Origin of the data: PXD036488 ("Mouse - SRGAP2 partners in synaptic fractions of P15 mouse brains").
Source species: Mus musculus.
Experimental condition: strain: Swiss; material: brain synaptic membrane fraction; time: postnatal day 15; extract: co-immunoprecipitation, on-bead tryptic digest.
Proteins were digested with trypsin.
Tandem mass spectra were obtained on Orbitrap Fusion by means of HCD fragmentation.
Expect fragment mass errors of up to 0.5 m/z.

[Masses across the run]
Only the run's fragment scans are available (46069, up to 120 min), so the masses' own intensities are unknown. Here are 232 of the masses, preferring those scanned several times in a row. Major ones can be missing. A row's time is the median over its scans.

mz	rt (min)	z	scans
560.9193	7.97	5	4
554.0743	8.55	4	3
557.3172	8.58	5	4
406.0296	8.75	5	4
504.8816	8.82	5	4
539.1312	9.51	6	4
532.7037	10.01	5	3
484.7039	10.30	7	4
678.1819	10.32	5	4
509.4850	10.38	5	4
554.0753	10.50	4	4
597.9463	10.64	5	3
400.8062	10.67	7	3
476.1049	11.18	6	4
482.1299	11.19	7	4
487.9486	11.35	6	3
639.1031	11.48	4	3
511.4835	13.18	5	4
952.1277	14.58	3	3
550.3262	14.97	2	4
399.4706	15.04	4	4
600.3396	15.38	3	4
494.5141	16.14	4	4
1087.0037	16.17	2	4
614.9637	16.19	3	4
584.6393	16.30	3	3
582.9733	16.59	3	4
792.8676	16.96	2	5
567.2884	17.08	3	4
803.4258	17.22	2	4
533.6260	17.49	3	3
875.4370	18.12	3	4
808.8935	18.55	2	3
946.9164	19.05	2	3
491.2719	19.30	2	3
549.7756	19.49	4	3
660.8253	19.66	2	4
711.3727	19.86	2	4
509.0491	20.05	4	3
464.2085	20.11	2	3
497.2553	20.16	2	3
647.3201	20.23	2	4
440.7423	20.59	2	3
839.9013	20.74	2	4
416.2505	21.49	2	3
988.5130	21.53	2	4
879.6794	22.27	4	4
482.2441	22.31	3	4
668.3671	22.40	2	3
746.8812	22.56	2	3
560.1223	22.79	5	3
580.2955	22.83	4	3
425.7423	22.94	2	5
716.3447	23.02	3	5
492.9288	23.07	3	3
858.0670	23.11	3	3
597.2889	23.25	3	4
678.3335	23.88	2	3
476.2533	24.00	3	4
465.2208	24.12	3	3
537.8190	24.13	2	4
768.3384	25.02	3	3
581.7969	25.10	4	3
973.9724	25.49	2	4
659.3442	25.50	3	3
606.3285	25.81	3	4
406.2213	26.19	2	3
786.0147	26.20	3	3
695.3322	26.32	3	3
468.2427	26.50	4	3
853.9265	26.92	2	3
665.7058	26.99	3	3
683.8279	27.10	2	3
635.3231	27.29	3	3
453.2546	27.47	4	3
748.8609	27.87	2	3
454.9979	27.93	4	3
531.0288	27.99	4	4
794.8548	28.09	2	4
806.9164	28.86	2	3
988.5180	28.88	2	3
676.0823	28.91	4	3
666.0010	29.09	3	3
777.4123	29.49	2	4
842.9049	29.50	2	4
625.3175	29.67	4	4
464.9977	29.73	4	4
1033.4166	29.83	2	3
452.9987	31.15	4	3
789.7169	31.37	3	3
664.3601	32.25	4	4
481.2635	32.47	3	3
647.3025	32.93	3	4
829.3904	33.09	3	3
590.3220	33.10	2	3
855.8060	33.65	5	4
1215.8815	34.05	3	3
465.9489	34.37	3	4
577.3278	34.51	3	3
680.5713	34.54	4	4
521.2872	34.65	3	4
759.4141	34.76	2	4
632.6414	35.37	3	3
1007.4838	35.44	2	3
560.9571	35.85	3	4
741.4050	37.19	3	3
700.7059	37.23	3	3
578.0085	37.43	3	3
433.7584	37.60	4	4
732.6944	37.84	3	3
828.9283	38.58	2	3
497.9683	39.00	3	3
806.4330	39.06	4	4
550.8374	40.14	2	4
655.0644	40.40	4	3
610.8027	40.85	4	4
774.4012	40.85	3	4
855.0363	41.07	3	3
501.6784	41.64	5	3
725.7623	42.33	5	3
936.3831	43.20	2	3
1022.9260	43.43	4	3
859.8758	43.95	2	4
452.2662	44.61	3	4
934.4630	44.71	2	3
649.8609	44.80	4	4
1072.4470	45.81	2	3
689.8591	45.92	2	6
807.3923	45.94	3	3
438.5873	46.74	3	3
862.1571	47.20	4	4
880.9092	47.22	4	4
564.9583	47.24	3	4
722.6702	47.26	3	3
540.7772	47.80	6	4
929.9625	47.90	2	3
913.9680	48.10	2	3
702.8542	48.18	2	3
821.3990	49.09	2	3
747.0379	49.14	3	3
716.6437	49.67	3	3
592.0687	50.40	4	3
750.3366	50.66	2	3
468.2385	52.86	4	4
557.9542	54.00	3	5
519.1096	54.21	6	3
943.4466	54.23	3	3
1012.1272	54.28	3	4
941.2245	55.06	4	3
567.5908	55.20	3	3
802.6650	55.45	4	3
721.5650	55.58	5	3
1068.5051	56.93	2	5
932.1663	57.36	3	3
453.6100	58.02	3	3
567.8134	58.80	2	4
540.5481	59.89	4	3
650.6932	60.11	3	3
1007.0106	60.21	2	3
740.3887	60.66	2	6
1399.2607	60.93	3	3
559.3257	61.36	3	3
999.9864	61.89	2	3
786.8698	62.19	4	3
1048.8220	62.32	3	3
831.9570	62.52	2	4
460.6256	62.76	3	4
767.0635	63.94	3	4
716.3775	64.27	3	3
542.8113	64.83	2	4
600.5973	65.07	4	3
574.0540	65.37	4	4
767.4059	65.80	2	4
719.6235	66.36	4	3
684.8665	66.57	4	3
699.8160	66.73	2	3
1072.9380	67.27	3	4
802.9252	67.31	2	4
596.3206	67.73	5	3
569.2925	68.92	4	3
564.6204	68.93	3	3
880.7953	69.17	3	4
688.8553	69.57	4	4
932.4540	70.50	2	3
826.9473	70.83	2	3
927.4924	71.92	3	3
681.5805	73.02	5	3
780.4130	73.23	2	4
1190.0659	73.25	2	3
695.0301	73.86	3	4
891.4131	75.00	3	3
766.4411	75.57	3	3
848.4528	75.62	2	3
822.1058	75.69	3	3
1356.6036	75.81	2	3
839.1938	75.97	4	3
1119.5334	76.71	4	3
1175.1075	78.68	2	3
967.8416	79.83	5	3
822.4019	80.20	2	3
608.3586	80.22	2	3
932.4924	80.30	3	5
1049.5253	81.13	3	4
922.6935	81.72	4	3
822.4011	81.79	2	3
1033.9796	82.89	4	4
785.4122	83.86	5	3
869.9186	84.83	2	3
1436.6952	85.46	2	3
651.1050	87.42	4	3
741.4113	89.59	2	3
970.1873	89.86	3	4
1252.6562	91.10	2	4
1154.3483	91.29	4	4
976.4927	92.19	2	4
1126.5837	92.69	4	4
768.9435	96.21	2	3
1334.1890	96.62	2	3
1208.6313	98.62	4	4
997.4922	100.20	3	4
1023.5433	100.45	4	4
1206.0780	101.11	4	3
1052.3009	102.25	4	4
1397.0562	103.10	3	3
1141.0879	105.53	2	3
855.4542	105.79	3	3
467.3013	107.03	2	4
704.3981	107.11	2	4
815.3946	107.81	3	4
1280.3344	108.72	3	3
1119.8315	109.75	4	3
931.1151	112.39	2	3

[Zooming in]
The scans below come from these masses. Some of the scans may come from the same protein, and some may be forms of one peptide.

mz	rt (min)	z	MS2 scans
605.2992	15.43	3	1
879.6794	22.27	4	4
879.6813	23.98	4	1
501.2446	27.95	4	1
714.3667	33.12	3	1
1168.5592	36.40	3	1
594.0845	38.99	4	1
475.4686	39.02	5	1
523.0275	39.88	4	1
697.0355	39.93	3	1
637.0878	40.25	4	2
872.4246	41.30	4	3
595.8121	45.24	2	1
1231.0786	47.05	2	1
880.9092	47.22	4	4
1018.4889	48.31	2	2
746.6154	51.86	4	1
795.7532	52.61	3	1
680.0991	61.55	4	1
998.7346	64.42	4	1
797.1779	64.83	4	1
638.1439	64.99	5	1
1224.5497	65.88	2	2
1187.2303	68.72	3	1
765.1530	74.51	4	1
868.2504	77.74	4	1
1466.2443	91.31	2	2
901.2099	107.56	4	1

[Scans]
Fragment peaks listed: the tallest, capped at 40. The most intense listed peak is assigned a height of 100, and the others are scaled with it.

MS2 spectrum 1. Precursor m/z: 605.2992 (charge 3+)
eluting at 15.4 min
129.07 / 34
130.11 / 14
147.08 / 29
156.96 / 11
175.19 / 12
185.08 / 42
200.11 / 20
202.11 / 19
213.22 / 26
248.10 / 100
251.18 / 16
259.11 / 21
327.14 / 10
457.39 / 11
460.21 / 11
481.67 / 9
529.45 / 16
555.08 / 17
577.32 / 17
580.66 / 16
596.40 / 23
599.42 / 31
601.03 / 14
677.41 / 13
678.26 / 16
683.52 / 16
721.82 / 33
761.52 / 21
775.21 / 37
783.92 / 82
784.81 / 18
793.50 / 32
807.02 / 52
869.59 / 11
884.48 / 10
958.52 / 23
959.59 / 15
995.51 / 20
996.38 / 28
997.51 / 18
Assignments: 147.08 (y_1); 248.10 (y_2); 460.21 (y_4); 721.82 (y_12^2); 481.67 (y_12^3); 807.02 (y_14^2); 202.11 (b_2); 259.11 (b_3); 596.40 (b_6); 783.92 (b_14^2); 129.07 (y_1-H2O); 601.03 (y_10-H2O^2); 185.08 (b_2-NH3); 678.26 (y_11^2 or b_12^2); 599.42 (prec-H2O^3)
Match: SNGLSHSWSERIPDTK (confidence 99%)

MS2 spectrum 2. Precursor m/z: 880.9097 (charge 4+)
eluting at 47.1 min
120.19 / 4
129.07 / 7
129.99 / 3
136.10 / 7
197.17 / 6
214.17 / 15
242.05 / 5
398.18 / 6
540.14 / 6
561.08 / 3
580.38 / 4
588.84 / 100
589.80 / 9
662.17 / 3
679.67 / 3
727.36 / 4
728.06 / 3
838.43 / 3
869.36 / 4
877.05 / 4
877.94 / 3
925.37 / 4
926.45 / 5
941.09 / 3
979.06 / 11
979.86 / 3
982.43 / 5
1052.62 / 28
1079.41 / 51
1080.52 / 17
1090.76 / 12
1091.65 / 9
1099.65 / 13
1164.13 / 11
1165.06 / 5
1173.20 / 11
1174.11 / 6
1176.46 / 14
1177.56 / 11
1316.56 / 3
Assignments: 925.37 (y_10); 982.43 (y_11); 1079.41 (y_12); 540.14 (y_12^2); 1176.46 (y_13); 588.84 (y_13^2); 242.05 (b_2); 1099.65 (b_20^2); 1173.20 (b_21^2); 129.07 (y_1-H2O); 1164.13 (b_21-H2O^2); 214.17 (a_2); 120.19 (Imm-F); 136.10 (Imm-Y); 1080.52 (y_12 13C); 1177.56 (y_13 13C)
Match: QLPQGDYVKKPGDGDSFYSDFPPGGSTNSASSSK (confidence 60%)

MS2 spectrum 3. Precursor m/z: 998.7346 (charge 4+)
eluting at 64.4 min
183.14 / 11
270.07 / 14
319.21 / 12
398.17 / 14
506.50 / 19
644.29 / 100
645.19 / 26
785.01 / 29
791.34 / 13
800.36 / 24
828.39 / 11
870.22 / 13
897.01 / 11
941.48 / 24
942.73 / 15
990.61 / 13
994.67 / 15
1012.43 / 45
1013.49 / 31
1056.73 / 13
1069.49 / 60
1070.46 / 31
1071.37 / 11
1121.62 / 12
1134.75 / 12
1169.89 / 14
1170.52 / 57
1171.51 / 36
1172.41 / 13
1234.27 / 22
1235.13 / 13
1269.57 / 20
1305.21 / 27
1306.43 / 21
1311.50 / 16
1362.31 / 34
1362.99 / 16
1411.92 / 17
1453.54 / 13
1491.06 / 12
Assignments: 319.21 (y_3); 644.29 (y_6); 800.36 (y_8); 1012.43 (y_10); 1069.49 (y_11); 1170.52 (y_12); 1269.57 (y_13); 828.39 (y_17^2); 791.34 (b_7); 1453.54 (b_13); 785.01 (b_14^2); 1169.89 (b_22^2); 1234.27 (b_23^2); 1305.21 (b_25^2); 1362.31 (b_26^2); 1411.92 (b_27^2); 941.48 (b_27^3); 1491.06 (b_29^2); 645.19 (y_6 13C); 1013.49 (y_10 13C); 1070.46 (y_11 13C); 1171.51 (y_12 13C)
Match: YLRSVGDGETVEFDVVEGEKGAEAANVTGPDGVPVEGSR (confidence 90%)

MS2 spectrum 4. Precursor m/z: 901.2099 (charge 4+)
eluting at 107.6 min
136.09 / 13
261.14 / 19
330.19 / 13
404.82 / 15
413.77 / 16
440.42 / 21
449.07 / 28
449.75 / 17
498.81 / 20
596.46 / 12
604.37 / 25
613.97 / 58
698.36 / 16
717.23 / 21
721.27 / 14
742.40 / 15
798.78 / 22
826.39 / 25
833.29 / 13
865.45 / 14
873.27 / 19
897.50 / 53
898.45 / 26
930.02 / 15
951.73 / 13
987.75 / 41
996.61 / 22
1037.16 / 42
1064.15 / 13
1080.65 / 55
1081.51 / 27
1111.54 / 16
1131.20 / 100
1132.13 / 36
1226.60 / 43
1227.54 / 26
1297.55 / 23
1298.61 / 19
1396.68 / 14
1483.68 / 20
Assignments: 261.14 (y_2); 604.37 (y_5); 717.23 (y_6); 1081.51 (y_9); 1297.55 (y_11); 1396.68 (y_12); 1483.68 (y_13); 742.40 (y_13^2); 798.78 (y_14^2); 930.02 (y_16^2); 987.75 (y_17^2); 1037.16 (y_18^2); 1080.65 (y_19^2); 1131.20 (y_20^2); 596.46 (b_5); 826.39 (b_7); 413.77 (b_7^2); 897.50 (b_8); 449.07 (b_8^2); 996.61 (b_9); 498.81 (b_9^2); 1111.54 (b_10); 1226.60 (b_11); 613.97 (b_11^2); 898.45 (b_8 13C); 1227.54 (b_11 13C); 1298.61 (y_11 13C)
Match: QVRVLTEAVDDITSVDDFLSVSENHILEDVNK isolated at M+2 (confidence 98%)

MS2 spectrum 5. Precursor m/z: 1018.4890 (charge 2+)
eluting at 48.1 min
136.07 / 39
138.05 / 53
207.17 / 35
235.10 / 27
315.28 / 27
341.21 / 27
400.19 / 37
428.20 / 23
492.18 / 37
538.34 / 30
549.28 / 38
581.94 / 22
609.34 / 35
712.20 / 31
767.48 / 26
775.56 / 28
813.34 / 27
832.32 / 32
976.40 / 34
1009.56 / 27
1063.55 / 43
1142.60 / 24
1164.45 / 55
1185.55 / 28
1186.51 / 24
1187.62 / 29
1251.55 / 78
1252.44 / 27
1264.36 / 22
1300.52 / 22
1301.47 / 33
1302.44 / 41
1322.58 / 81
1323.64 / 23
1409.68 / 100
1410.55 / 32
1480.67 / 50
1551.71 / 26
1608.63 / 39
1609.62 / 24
Assignments: 492.18 (y_4); 775.56 (y_7); 832.32 (y_8); 976.40 (y_10); 1063.55 (y_11); 1164.45 (y_12); 1251.55 (y_13); 1322.58 (y_14); 1409.68 (y_15); 1480.67 (y_16); 1551.71 (y_17); 1608.63 (y_18); 315.28 (b_4); 428.20 (b_5); 538.34 (b_7-H2O); 609.34 (b_8-H2O); 767.48 (b_10-H2O); 400.19 (a_5); 1009.56 (prec-H2O^2); 1252.44 (y_13 13C); 1323.64 (y_14 13C); 1410.55 (y_15 13C); 1609.62 (y_18 13C)
Match: SGLGLGAASASTSGSGPADSVMR (confidence 99%)

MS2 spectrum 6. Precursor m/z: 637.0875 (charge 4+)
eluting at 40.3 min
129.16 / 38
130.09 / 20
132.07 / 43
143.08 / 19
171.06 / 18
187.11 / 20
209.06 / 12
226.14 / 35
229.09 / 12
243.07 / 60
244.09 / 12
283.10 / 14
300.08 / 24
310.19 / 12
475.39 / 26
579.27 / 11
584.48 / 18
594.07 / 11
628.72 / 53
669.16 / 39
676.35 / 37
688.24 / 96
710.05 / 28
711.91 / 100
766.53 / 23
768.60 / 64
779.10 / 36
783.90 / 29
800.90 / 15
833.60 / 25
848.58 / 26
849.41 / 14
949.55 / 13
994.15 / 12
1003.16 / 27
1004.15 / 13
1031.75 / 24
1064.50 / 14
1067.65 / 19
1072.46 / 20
Assignments: 579.27 (y_4); 676.35 (y_5); 848.58 (y_7); 949.55 (y_8); 475.39 (y_8^2); 1064.50 (y_9); 783.90 (y_14^2); 833.60 (y_15^2); 1003.16 (y_18^2); 669.16 (y_18^3); 1031.75 (y_19^2); 688.24 (y_19^3); 711.91 (y_20^3); 768.60 (y_22^3); 243.07 (b_2); 300.08 (b_3); 129.16 (y_1-H2O); 994.15 (y_18-H2O^2); 226.14 (b_2-NH3); 283.10 (b_3-NH3)
Match: NQGLAGPELVKDTGTDTTAPRYLK (confidence 99%)

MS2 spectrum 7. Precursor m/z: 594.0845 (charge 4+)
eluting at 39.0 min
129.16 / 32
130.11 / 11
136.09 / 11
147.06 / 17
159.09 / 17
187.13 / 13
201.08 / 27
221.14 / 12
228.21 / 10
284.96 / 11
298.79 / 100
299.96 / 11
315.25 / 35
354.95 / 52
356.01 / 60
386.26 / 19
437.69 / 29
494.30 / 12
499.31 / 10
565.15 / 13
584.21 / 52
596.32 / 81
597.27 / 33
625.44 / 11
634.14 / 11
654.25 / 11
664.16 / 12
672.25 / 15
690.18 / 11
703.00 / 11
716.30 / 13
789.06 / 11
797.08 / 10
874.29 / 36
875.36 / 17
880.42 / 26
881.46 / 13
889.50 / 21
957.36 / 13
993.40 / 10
Assignments: 147.06 (y_1); 315.25 (y_3); 386.26 (y_4); 499.31 (y_5); 596.32 (y_6); 298.79 (y_6^2); 716.30 (y_20^3); 228.21 (b_2); 880.42 (b_8); 993.40 (b_9); 889.50 (b_16^2); 129.16 (y_1-H2O); 201.08 (y_2-NH3); 597.27 (y_6 13C); 881.46 (b_8 13C)
Match: VQDHIASELLKNKDSVPLAPAK (confidence 90%)

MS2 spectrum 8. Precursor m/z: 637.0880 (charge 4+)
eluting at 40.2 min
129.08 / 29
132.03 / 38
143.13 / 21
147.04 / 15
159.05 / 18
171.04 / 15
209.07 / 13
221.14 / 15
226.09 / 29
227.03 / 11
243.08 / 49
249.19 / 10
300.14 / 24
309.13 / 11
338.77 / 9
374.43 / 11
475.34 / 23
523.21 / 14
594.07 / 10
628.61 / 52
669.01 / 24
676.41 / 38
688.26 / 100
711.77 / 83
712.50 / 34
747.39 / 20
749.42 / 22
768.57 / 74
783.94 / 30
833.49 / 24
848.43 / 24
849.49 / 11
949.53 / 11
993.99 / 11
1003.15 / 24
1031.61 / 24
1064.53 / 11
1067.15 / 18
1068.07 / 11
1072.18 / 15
The same precursor as scan 6 and at about the same time. The peaks in common include scan 6's y_14^2, y_15^2, y_18^2, y_18^3, y_19^2, y_19^3, y_20^3 and y_22^3.
Assignments: 147.04 (y_1); 676.41 (y_5); 338.77 (y_5^2); 747.39 (y_6); 374.43 (y_6^2); 848.43 (y_7); 949.53 (y_8); 475.34 (y_8^2); 1064.53 (y_9); 783.94 (y_14^2); 833.49 (y_15^2); 1003.15 (y_18^2); 669.01 (y_18^3); 1031.61 (y_19^2); 688.26 (y_19^3); 1067.15 (y_20^2); 711.77 (y_20^3); 768.57 (y_22^3); 243.08 (b_2); 300.14 (b_3); 129.08 (y_1-H2O); 993.99 (y_18-H2O^2); 226.09 (b_2-NH3); 523.21 (b_6-H2O or y_14^3); 749.42 (b_8-H2O or y_21^3)
Match: NQGLAGPELVKDTGTDTTAPRYLK (confidence 99%)

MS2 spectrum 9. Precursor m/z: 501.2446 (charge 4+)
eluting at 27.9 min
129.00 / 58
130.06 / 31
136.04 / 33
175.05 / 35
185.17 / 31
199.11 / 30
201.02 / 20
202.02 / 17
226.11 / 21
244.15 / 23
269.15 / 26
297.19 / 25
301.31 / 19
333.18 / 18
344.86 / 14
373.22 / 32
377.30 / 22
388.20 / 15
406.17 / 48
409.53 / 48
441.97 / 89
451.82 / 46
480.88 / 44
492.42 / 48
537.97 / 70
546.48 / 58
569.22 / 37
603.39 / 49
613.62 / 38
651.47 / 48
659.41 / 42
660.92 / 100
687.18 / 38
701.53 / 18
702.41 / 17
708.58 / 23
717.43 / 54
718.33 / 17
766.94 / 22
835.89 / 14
Assignments: 175.05 (y_1); 546.48 (y_9^2); 603.39 (y_10^2); 660.92 (y_11^2); 717.43 (y_12^2); 766.94 (y_13^2); 835.89 (y_14^2); 333.18 (b_3); 569.22 (b_5); 708.58 (y_12-H2O^2); 201.02 (b_2-H2O)
Match: M[+15.9949]ANHVLDNSGEWSLTRR (confidence 99%)

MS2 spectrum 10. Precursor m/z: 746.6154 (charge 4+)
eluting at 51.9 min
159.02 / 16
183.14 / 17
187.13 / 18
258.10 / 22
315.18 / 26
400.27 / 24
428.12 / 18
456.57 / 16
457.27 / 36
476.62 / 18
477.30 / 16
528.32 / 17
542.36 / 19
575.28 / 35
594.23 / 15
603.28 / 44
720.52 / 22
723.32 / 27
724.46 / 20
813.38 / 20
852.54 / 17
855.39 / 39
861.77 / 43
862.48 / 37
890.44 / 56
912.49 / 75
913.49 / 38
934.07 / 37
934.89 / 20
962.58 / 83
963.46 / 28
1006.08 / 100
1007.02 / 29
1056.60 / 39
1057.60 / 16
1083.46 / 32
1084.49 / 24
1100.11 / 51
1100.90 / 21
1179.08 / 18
Assignments: 723.32 (y_5); 720.52 (y_11^2); 813.38 (y_13^2); 890.44 (y_15^2); 934.07 (y_16^2); 962.58 (y_17^2); 1006.08 (y_18^2); 1056.60 (y_19^2); 1100.11 (y_20^2); 1179.08 (y_22^2); 258.10 (b_3); 315.18 (b_4); 428.12 (b_5); 603.28 (b_15^2); 542.36 (y_4-H2O); 400.27 (a_5); 528.32 (a_7); 159.02 (Imm-W)
Match: SGLGLGAASASTSGSGPADSVMRQDYRAWK (confidence 99%)

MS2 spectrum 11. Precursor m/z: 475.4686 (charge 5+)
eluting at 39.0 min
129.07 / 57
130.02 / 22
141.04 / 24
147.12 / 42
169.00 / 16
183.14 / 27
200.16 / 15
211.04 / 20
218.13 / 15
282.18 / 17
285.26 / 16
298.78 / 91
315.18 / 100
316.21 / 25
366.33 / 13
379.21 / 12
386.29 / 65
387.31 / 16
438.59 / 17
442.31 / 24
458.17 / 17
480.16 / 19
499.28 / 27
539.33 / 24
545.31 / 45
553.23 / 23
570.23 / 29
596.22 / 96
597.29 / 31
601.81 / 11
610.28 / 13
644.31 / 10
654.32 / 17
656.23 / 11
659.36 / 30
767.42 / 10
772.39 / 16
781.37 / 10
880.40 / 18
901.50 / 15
The same neutral mass as scan 7, in a different charge state and at about the same time. Recurring here: scan 7's b_8, y_1, y_3, y_4, y_5, y_6 and y_6^2.
Assignments: 147.12 (y_1); 218.13 (y_2); 315.18 (y_3); 386.29 (y_4); 499.28 (y_5); 596.22 (y_6); 298.78 (y_6^2); 570.23 (y_11^2); 480.16 (b_4); 880.40 (b_8); 129.07 (y_1-H2O); 211.04 (b_2-NH3); 200.16 (a_2 or y_2-H2O); 387.31 (y_4 13C); 597.29 (y_6 13C)
Match: VQDHIASELLKNKDSVPLAPAK (confidence 90%)

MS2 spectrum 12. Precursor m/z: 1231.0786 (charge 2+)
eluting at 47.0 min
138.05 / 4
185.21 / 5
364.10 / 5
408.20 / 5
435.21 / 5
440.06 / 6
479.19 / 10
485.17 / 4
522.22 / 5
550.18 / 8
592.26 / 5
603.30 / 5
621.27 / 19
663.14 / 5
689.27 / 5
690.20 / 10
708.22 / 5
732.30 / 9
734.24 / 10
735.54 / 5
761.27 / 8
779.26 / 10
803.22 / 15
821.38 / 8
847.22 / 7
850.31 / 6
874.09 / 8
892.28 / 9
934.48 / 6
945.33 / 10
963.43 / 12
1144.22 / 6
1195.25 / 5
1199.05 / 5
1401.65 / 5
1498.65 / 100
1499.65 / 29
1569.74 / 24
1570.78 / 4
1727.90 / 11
Assignments: 934.48 (y_9); 1401.65 (y_14); 1498.65 (y_15); 1569.74 (y_16); 1727.90 (y_18); 185.21 (b_2); 592.26 (b_5); 663.14 (b_6); 734.24 (b_7); 821.38 (b_8); 892.28 (b_9); 963.43 (b_10); 803.22 (b_8-H2O); 945.33 (b_10-H2O); 435.21 (a_4); 1499.65 (y_15 13C); 1570.78 (y_16 13C)
Match: IADYEAASAAPGIPAEQTRDSPSGS (confidence 90%)

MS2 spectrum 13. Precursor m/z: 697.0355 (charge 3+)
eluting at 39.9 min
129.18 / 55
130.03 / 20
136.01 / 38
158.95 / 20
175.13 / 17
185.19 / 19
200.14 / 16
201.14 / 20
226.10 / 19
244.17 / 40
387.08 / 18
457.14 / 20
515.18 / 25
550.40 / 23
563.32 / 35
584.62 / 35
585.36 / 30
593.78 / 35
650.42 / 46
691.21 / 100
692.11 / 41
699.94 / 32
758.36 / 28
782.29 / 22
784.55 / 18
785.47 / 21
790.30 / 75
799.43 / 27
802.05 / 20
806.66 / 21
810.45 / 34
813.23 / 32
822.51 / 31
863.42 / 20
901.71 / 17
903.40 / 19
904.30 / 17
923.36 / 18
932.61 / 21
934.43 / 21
Assignments: 175.13 (y_1); 563.32 (y_5); 790.30 (y_7); 903.40 (y_8); 923.36 (y_17^2); 244.17 (b_2); 784.55 (b_7); 457.14 (b_8^2); 550.40 (b_10^2); 593.78 (b_11^2); 650.42 (b_12^2); 699.94 (b_13^2); 226.10 (b_2-H2O)
Match: KDRLALSEADSLVQSDVSR (confidence 99%)

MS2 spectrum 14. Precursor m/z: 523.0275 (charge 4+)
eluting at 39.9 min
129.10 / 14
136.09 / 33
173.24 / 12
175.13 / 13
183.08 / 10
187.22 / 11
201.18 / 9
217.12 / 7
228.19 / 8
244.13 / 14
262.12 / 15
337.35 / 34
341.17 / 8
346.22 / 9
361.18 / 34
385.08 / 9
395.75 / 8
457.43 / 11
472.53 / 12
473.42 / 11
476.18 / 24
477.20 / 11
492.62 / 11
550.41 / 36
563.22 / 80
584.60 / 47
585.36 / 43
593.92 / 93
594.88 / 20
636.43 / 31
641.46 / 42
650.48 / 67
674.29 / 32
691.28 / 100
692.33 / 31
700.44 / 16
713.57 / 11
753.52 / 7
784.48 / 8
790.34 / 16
Same neutral mass as scan 13, at another charge and at about the same time. Shared peaks include scan 13's b_7, b_8^2, b_10^2, b_11^2, b_12^2, y_1, y_5 and y_7.
Assignments: 175.13 (y_1); 262.12 (y_2); 361.18 (y_3); 476.18 (y_4); 563.22 (y_5); 691.28 (y_6); 346.22 (y_6^2); 790.34 (y_7); 395.75 (y_7^2); 753.52 (y_14^2); 244.13 (b_2); 784.48 (b_7); 457.43 (b_8^2); 492.62 (b_9^2); 550.41 (b_10^2); 593.92 (b_11^2); 650.48 (b_12^2); 674.29 (y_6-NH3); 641.46 (b_12-H2O^2); 692.33 (y_6 13C)
Match: KDRLALSEADSLVQSDVSR (confidence 99%)

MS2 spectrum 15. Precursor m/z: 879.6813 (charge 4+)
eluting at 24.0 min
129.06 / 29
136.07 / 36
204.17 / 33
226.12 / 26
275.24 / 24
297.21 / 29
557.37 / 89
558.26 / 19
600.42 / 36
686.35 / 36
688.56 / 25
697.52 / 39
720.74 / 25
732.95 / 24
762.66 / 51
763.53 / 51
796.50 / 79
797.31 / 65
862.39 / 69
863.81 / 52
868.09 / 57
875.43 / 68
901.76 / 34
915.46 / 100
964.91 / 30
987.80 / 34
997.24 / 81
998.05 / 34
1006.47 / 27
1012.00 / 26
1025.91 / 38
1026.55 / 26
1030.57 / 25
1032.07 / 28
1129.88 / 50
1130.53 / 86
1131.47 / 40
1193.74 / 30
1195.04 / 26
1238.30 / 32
Assignments: 204.17 (y_2); 275.24 (y_3); 557.37 (y_7); 686.35 (y_8); 915.46 (y_10); 1130.53 (y_12); 1012.00 (y_29^3); 129.06 (b_2); 226.12 (b_3); 297.21 (b_4); 763.53 (b_14^2); 997.24 (b_18^2); 697.52 (b_19^3); 1193.74 (b_22^2); 901.76 (b_25^3); 1026.55 (y_11-NH3); 1129.88 (b_21^2 or y_32^3); 875.43 (prec-H2O^4); 558.26 (y_7 13C); 1131.47 (y_12 13C)
Match: AGPAWM[+15.9949]VTRSEGHEEKPLPPAQSQTQEGGPAAGK (confidence 90%)

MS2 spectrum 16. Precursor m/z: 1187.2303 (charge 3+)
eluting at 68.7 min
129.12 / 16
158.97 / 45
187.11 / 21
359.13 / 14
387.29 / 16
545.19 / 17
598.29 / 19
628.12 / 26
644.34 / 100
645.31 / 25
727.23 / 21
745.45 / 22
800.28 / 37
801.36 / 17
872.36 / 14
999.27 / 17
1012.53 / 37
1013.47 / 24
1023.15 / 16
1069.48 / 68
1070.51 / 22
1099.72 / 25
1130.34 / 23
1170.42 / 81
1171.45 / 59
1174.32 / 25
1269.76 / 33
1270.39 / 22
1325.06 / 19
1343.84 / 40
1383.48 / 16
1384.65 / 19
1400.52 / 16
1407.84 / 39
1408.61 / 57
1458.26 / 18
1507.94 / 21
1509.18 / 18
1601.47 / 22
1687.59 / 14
Against scan 3, this peptide measures about 432.24 Da lighter. Shared peaks include scan 3's y_6, y_8, y_10, y_11, y_12 and y_13. Shifted by that mass: that scan's b_7 to 359.13 (b_4 here).
Assignments: 644.34 (y_6); 800.28 (y_8); 1012.53 (y_10); 1069.48 (y_11); 1170.42 (y_12); 1269.76 (y_13); 1383.48 (y_14); 1270.39 (y_26^2); 1343.84 (y_27^2); 1408.61 (y_28^2); 1601.47 (y_32^2); 1687.59 (y_34^2); 187.11 (b_2); 359.13 (b_4); 545.19 (b_6); 745.45 (b_8); 628.12 (b_7-H2O); 727.23 (b_8-H2O); 158.97 (a_2); 1400.52 (b_29-H2O^2 or b_29-NH3^2); 645.31 (y_6 13C); 801.36 (y_8 13C); 1013.47 (y_10 13C); 1070.51 (y_11 13C); 1171.45 (y_12 13C)
Match: SVGDGETVEFDVVEGEKGAEAANVTGPDGVPVEGSR (confidence 90%)

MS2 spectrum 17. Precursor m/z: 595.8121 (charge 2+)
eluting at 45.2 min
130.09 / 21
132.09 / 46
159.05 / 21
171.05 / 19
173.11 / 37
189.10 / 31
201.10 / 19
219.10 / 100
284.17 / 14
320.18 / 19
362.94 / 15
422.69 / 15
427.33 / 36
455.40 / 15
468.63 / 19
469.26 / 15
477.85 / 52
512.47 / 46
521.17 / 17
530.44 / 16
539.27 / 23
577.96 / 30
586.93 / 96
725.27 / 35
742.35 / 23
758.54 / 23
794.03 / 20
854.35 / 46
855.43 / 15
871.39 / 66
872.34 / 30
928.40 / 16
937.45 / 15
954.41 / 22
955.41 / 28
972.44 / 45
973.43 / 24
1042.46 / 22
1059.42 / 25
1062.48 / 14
Assignments: 132.09 (y_1); 219.10 (y_2); 320.18 (y_3); 1062.48 (y_9); 742.35 (b_6); 871.39 (b_7); 972.44 (b_8); 1059.42 (b_9); 530.44 (b_9^2); 201.10 (y_2-H2O); 539.27 (b_5-NH3); 854.35 (b_7-NH3); 954.41 (b_8-H2O); 955.41 (b_8-NH3); 1042.46 (b_9-NH3); 586.93 (prec-H2O^2); 159.05 (Imm-W); 855.43 (b_7-NH3 13C); 872.34 (b_7 13C); 973.43 (b_8 13C)
Match: QSARLWETSI (confidence 99%)

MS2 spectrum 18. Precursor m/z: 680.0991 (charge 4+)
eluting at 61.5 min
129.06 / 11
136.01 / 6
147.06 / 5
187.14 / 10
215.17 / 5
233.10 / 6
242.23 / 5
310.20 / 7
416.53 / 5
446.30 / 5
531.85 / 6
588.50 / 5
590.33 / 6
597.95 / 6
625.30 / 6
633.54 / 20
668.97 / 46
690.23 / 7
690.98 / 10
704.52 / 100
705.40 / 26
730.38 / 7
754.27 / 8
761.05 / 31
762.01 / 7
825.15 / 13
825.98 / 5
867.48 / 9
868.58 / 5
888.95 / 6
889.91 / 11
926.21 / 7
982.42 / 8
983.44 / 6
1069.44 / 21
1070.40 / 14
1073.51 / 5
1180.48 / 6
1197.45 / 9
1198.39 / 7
Assignments: 147.06 (y_1); 310.20 (y_2); 754.27 (y_6); 867.48 (y_7); 1069.44 (y_9); 1197.45 (y_10); 597.95 (b_11^2); 633.54 (b_12^2); 668.97 (b_13^2); 704.52 (b_14^2); 761.05 (b_15^2); 825.15 (b_16^2); 926.21 (b_18^2); 1180.48 (y_10-NH3); 129.06 (a_1 or y_1-H2O); 136.01 (Imm-Y); 1070.40 (y_9 13C); 1198.39 (y_10 13C)
Match: RGSVRSLSTYSAAALQSDLEDSLYK (confidence 99%)

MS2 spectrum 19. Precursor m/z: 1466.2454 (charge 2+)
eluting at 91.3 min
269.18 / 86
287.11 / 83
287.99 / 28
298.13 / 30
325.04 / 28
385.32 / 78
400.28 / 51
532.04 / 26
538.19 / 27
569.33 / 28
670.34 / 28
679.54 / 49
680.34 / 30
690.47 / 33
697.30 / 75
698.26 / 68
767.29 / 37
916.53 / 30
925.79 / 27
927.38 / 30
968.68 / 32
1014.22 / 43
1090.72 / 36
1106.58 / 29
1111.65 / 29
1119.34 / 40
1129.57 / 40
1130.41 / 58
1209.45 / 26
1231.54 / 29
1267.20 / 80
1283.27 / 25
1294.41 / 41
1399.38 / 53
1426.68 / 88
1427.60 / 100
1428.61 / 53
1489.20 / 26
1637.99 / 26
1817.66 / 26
Assignments: 1129.57 (y_10); 1426.68 (y_13); 287.11 (b_3); 400.28 (b_4); 697.30 (b_7); 968.68 (b_10); 1111.65 (y_10-H2O); 269.18 (b_3-H2O)
Match: GTQLPTVSPSPPVMIPTVPHTEYIEGSP (confidence 60%)

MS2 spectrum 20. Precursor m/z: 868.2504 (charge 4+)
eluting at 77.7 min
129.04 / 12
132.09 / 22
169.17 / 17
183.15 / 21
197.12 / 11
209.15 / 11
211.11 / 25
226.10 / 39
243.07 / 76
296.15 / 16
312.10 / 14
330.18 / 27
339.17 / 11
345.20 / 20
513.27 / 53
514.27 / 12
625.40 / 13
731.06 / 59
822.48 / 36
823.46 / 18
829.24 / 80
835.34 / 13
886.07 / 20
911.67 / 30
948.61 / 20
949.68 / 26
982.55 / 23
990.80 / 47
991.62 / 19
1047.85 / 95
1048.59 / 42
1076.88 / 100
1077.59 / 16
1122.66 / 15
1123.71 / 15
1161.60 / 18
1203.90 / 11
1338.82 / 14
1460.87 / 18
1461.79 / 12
Assignments: 345.20 (y_3); 513.27 (y_5); 822.48 (y_8); 1122.66 (y_11); 1460.87 (y_14); 731.06 (y_14^2); 829.24 (y_16^2); 990.80 (y_19^2); 911.67 (y_26^3); 1076.88 (y_31^3); 243.07 (b_2); 330.18 (b_3); 625.40 (b_6); 129.04 (y_1-H2O); 226.10 (b_2-NH3); 312.10 (b_3-H2O); 1047.85 (y_30^3 or y_20^2); 514.27 (y_5 13C); 823.46 (y_8 13C); 1461.79 (y_14 13C)
Match: NQSPVVLGPIKNQDPIIPVPLKGQDPLVPAPTK (confidence 90%)

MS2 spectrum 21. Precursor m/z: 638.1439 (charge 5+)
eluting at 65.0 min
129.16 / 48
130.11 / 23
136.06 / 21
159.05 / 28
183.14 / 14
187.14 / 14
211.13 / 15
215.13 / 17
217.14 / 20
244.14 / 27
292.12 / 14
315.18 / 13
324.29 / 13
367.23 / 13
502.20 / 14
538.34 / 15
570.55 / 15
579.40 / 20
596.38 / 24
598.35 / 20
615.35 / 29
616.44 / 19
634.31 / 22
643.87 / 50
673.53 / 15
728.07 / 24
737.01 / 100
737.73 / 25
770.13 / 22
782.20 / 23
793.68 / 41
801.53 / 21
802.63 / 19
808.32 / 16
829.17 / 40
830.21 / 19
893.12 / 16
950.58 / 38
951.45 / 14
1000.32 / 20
Assignments: 579.40 (y_9^2); 737.01 (y_11^2); 793.68 (y_12^2); 893.12 (y_14^2); 1000.32 (y_16^2); 292.12 (b_2); 502.20 (b_4); 615.35 (b_5); 643.87 (b_11^2 or y_10^2); 829.17 (y_13^2 or b_7); 950.58 (y_15^2 or b_16^2); 136.06 (Imm-Y); 159.05 (Imm-W)
Match: YKPIILTDDQVDQALWEEQVLQKERK isolated at M+1 (confidence 99%)

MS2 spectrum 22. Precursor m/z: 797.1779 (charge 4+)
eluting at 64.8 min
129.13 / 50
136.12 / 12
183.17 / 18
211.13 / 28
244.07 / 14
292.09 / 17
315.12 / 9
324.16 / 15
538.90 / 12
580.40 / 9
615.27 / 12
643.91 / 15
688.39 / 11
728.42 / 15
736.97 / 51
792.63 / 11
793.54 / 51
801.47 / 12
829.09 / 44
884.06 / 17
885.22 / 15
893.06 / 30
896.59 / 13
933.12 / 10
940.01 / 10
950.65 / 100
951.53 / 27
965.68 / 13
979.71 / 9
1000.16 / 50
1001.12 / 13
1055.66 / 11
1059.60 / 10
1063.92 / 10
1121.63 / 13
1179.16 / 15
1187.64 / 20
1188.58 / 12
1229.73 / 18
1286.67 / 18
Assignments: 688.39 (y_5); 801.47 (y_6); 736.97 (y_11^2); 793.54 (y_12^2); 829.09 (y_13^2); 893.06 (y_14^2); 1000.16 (y_16^2); 1063.92 (y_17^2); 1121.63 (y_18^2); 1179.16 (y_19^2); 1229.73 (y_20^2); 933.12 (y_23^3); 965.68 (y_24^3); 292.09 (b_2); 615.27 (b_5); 728.42 (b_6); 1059.60 (b_9); 1187.64 (b_10); 129.13 (y_1-H2O); 884.06 (y_14-H2O^2); 643.91 (b_11^2 or y_10^2); 950.65 (y_15^2 or b_16^2); 1286.67 (y_10 or b_11); 136.12 (Imm-Y); 1188.58 (b_10 13C)
Match: YKPIILTDDQVDQALWEEQVLQKERK (confidence 99%)

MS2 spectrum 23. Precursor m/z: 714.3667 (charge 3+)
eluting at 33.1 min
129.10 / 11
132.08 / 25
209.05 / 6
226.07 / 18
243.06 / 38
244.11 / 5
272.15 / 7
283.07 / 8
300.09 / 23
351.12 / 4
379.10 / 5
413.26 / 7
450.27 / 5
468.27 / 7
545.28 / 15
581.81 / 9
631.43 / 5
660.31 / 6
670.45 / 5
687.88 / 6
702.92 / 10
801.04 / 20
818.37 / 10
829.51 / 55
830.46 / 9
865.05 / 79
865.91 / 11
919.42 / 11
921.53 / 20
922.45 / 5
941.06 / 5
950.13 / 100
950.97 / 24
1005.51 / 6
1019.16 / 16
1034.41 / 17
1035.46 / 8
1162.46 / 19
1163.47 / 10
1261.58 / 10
Compared with scan 6, this peptide measures about 404.24 Da lighter. The peaks in common include scan 6's b_2 and b_3. Moved by the same mass, divided by the ion's charge: scan 6's y_5 to 272.15 (y_2 here), y_8 to 545.28 (y_5 here), y_9 to 660.31 (y_6 here), y_14^2 to 581.81 (y_11^2 here), y_15^2 to 631.43 (y_12^2 here).
Assignments: 272.15 (y_2); 545.28 (y_5); 660.31 (y_6); 818.37 (y_8); 919.42 (y_9); 1034.41 (y_10); 1162.46 (y_11); 581.81 (y_11^2); 1261.58 (y_12); 631.43 (y_12^2); 687.88 (y_13^2); 801.04 (y_15^2); 829.51 (y_16^2); 865.05 (y_17^2); 921.53 (y_18^2); 950.13 (y_19^2); 243.06 (b_2); 300.09 (b_3); 413.26 (b_4); 941.06 (y_19-H2O^2); 226.07 (b_2-NH3); 283.07 (b_3-NH3); 1035.46 (y_10 13C); 1163.47 (y_11 13C)
Match: NQGLAGPELVKDTGTDTTAPR (confidence 99%)

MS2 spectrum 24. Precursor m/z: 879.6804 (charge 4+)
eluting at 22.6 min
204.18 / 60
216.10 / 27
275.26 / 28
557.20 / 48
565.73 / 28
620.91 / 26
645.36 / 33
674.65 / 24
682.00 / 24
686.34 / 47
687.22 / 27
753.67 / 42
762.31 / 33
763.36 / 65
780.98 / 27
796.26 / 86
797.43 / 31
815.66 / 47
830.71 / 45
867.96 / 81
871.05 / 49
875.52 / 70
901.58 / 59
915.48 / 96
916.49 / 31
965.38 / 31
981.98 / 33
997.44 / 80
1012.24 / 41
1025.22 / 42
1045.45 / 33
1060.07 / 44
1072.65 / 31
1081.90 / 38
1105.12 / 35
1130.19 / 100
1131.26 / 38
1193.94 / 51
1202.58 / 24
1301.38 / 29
Same precursor as scan 15. Shared peaks include scan 15's b_18^2, b_22^2, b_25^3, y_2, y_3, y_7, y_8 and y_10.
Assignments: 204.18 (y_2); 275.26 (y_3); 557.20 (y_7); 686.34 (y_8); 915.48 (y_10); 565.73 (y_12^2); 1202.58 (b_11); 763.36 (b_14^2); 997.44 (b_18^2); 1045.45 (b_19^2); 1193.94 (b_22^2); 796.26 (b_22^3); 1301.38 (b_24^2); 901.58 (b_25^3); 1025.22 (b_29^3); 1105.12 (b_32^3); 875.52 (prec-H2O^4); 687.22 (y_8 13C); 916.49 (y_10 13C)
Match: AGPAWM[+15.9949]VTRSEGHEEKPLPPAQSQTQEGGPAAGK (confidence 98%)

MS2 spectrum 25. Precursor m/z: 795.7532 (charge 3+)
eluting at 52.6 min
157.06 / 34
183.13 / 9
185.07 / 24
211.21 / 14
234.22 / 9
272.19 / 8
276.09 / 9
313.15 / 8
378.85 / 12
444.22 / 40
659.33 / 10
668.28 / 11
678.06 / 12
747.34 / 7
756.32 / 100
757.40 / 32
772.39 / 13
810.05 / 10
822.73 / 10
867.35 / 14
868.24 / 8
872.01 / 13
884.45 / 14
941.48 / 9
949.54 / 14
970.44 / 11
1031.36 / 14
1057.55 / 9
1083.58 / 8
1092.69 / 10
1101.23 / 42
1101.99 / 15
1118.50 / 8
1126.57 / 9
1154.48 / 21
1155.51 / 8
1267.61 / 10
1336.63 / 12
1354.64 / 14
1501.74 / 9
Assignments: 234.22 (y_2); 444.22 (y_4); 659.33 (y_6); 756.32 (y_7); 378.85 (y_7^2); 884.45 (y_8); 1031.36 (y_9); 1118.50 (y_10); 949.54 (y_18^2); 1057.55 (y_20^2); 1101.23 (y_21^2); 185.07 (b_2); 272.19 (b_3); 772.39 (b_8); 1154.48 (b_12); 1267.61 (b_13); 1354.64 (b_14); 678.06 (b_14^2); 1501.74 (b_15); 867.35 (y_8-NH3); 1336.63 (b_14-H2O); 157.06 (a_2); 757.40 (y_7 13C); 868.24 (y_8-NH3 13C); 1155.51 (b_12 13C)
Match: AISSEGARPAVDLSFQPSQPLSK (confidence 99%)

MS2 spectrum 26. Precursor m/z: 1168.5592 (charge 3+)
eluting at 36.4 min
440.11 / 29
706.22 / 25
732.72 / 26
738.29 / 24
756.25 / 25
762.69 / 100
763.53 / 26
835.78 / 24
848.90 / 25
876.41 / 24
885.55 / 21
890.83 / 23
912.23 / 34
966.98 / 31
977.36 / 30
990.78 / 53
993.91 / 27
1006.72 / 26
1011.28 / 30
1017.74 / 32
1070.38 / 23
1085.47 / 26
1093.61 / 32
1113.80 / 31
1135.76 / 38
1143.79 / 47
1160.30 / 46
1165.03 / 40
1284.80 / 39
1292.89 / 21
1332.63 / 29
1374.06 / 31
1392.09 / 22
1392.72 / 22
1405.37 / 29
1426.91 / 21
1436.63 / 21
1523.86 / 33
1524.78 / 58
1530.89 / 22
Assignments: 1426.91 (y_15); 1523.86 (y_16); 1143.79 (y_23^2); 1093.61 (y_31^3); 706.22 (b_13^2); 885.55 (b_16^2); 990.78 (b_18^2); 1530.89 (b_29^2); 1070.38 (b_10-NH3); 1392.72 (b_13-H2O)
Match: AGPAWM[+15.9949]VTRTEGHEETPLPPAQSQTQEGGPAAGK isolated at M+1 (confidence 35%)

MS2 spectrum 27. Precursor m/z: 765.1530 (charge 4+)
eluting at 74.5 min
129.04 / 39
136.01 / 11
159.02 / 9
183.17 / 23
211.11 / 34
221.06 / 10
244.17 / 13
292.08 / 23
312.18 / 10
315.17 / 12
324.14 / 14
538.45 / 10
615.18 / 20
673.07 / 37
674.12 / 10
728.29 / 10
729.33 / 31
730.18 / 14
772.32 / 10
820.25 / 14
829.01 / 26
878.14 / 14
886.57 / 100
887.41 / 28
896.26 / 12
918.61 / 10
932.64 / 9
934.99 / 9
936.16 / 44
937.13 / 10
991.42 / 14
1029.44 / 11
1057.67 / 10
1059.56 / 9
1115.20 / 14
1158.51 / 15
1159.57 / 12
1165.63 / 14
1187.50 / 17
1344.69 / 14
Compared with scan 22, the neutral mass is about 128.10 Da lighter. Recurring here: scan 22's b_2, b_5, b_6, b_9 and b_10. Moved by the same mass, divided by the ion's charge: that scan's y_12^2 to 729.33 (y_11^2 here), y_14^2 to 829.01 (y_13^2 here), y_16^2 to 936.16 (y_15^2 here), y_18^2 to 1057.67 (y_17^2 here), y_19^2 to 1115.20 (y_18^2 here).
Assignments: 772.32 (y_6); 1029.44 (y_8); 1158.51 (y_9); 1344.69 (y_10); 729.33 (y_11^2); 829.01 (y_13^2); 886.57 (y_14^2); 936.16 (y_15^2); 1057.67 (y_17^2); 1115.20 (y_18^2); 1165.63 (y_19^2); 292.08 (b_2); 615.18 (b_5); 728.29 (b_6); 1059.56 (b_9); 1187.50 (b_10); 673.07 (y_5 or y_10^2); 136.01 (Imm-Y); 159.02 (Imm-W); 1159.57 (y_9 13C)
Match: YKPIILTDDQVDQALWEEQVLQKER (confidence 99%)

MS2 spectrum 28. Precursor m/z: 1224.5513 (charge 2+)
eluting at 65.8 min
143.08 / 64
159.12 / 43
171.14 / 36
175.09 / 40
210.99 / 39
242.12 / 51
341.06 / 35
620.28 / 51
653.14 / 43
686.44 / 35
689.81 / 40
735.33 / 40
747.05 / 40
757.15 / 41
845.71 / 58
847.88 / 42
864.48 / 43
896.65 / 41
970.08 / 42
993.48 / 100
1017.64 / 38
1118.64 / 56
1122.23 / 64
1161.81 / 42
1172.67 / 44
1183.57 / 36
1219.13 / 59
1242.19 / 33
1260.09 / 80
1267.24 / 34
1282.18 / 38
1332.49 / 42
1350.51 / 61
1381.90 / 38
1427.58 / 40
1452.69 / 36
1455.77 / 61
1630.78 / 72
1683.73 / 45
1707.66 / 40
Assignments: 175.09 (y_1); 620.28 (y_6); 735.33 (y_7); 864.48 (y_8); 993.48 (y_9); 1122.23 (y_10); 1350.51 (y_12); 1707.66 (y_15); 171.14 (b_2); 1455.77 (b_13); 143.08 (a_2)
Match: VAIQEAEDLEDLEEEDEGTSAR (confidence 90%)

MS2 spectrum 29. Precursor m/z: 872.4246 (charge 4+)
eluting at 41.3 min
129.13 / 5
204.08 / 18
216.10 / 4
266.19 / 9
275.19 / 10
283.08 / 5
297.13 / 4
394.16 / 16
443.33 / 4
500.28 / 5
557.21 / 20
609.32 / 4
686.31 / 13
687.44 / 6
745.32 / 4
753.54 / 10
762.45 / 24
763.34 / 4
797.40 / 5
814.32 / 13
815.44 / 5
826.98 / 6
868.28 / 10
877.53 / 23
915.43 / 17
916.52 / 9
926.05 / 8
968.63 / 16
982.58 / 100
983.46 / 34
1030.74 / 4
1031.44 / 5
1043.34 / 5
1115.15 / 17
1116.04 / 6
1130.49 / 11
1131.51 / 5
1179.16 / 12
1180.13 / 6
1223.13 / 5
Assignments: 204.08 (y_2); 275.19 (y_3); 443.33 (y_5); 500.28 (y_6); 557.21 (y_7); 686.31 (y_8); 915.43 (y_10); 1043.34 (y_11); 1130.49 (y_12); 297.13 (b_4); 826.98 (b_15^2); 877.53 (b_16^2); 926.05 (b_17^2); 1031.44 (b_19^2); 1115.15 (b_21^2); 1179.16 (b_22^2); 753.54 (b_14-H2O^2 or y_16-H2O^2); 762.45 (b_14^2 or y_16^2); 814.32 (y_9 or b_8); 982.58 (y_20^2 or b_18^2); 687.44 (y_8 13C); 916.52 (y_10 13C); 1131.51 (y_12 13C)
Match: AGPAWMVTRTEGHEETPLPPAQSQTQEGGPAAGK (confidence 99%)

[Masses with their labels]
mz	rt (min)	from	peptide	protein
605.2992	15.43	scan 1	SNGLSHSWSERIPDTK	Adam22
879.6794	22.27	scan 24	AGPAWM[+15.9949]VTRSEGHEEKPLPPAQSQTQEGGPAAGK	Map6
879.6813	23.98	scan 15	AGPAWM[+15.9949]VTRSEGHEEKPLPPAQSQTQEGGPAAGK	Map6
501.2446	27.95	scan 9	M[+15.9949]ANHVLDNSGEWSLTRR	Dcakd
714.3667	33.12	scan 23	NQGLAGPELVKDTGTDTTAPR	Map6
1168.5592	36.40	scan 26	AGPAWM[+15.9949]VTRTEGHEETPLPPAQSQTQEGGPAAGK isolated at M+1 (only a guess)	Map6, if the peptide is right
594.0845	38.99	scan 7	VQDHIASELLKNKDSVPLAPAK	Map6
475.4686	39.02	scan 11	VQDHIASELLKNKDSVPLAPAK	Map6
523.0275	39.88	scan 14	KDRLALSEADSLVQSDVSR	Timm29
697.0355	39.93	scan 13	KDRLALSEADSLVQSDVSR	Timm29
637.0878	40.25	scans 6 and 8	NQGLAGPELVKDTGTDTTAPRYLK	Map6
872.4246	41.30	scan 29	AGPAWMVTRTEGHEETPLPPAQSQTQEGGPAAGK	Map6
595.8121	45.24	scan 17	QSARLWETSI	Adam22
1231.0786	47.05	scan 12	IADYEAASAAPGIPAEQTRDSPSGS	Timm10b
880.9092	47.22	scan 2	QLPQGDYVKKPGDGDSFYSDFPPGGSTNSASSSK (uncertain)	Adam22, if the peptide is right
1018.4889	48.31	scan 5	SGLGLGAASASTSGSGPADSVMR	Map6
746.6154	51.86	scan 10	SGLGLGAASASTSGSGPADSVMRQDYRAWK	Map6
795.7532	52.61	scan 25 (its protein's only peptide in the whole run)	AISSEGARPAVDLSFQPSQPLSK	Tsc2 (rests on one peptide)
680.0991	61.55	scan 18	RGSVRSLSTYSAAALQSDLEDSLYK	Srcin1
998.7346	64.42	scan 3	YLRSVGDGETVEFDVVEGEKGAEAANVTGPDGVPVEGSR	Ybx3
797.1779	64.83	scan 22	YKPIILTDDQVDQALWEEQVLQKERK	Timm29
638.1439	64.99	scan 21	YKPIILTDDQVDQALWEEQVLQKERK isolated at M+1	Timm29
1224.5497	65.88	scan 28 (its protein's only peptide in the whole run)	VAIQEAEDLEDLEEEDEGTSAR	Larp6 (rests on one peptide)
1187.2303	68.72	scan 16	SVGDGETVEFDVVEGEKGAEAANVTGPDGVPVEGSR	Ybx3
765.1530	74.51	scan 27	YKPIILTDDQVDQALWEEQVLQKER	Timm29
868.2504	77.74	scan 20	NQSPVVLGPIKNQDPIIPVPLKGQDPLVPAPTK	Map6
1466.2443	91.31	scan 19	GTQLPTVSPSPPVMIPTVPHTEYIEGSP (uncertain)	Map6, if the peptide is right
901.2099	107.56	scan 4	QVRVLTEAVDDITSVDDFLSVSENHILEDVNK isolated at M+2	Ctnna2

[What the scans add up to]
- Scans 1 and 17: 2 peptides of Disintegrin and metalloproteinase domain-containing protein 22 (Adam22, Q9R1V6). These scans cover residues 802-817 and 895-904 of its 904 residues. Scan 2 may belong here too.
- Scans 3 and 16: 2 peptides of Y-box-binding protein 3 (Ybx3, Q9JKB3). These scans cover residues 123-161 of its 361 residues.
- Scans 5, 6, 7, 8, 10, 11, 15, 20, 23, 24 and 29: 8 peptides of Microtubule-associated protein 6 (Map6, Q7TSJ2). These scans cover residues 98-127, 285-318, 331-364, 663-684, 762-785 and 830-862 of its 906 residues. Scans 19 and 26 may belong here too.
- Scans 13, 14, 21, 22 and 27: 3 peptides of Mitochondrial import inner membrane translocase subunit Tim29 (Timm29, Q8BGX2). These scans cover residues 223-266 of its 266 residues.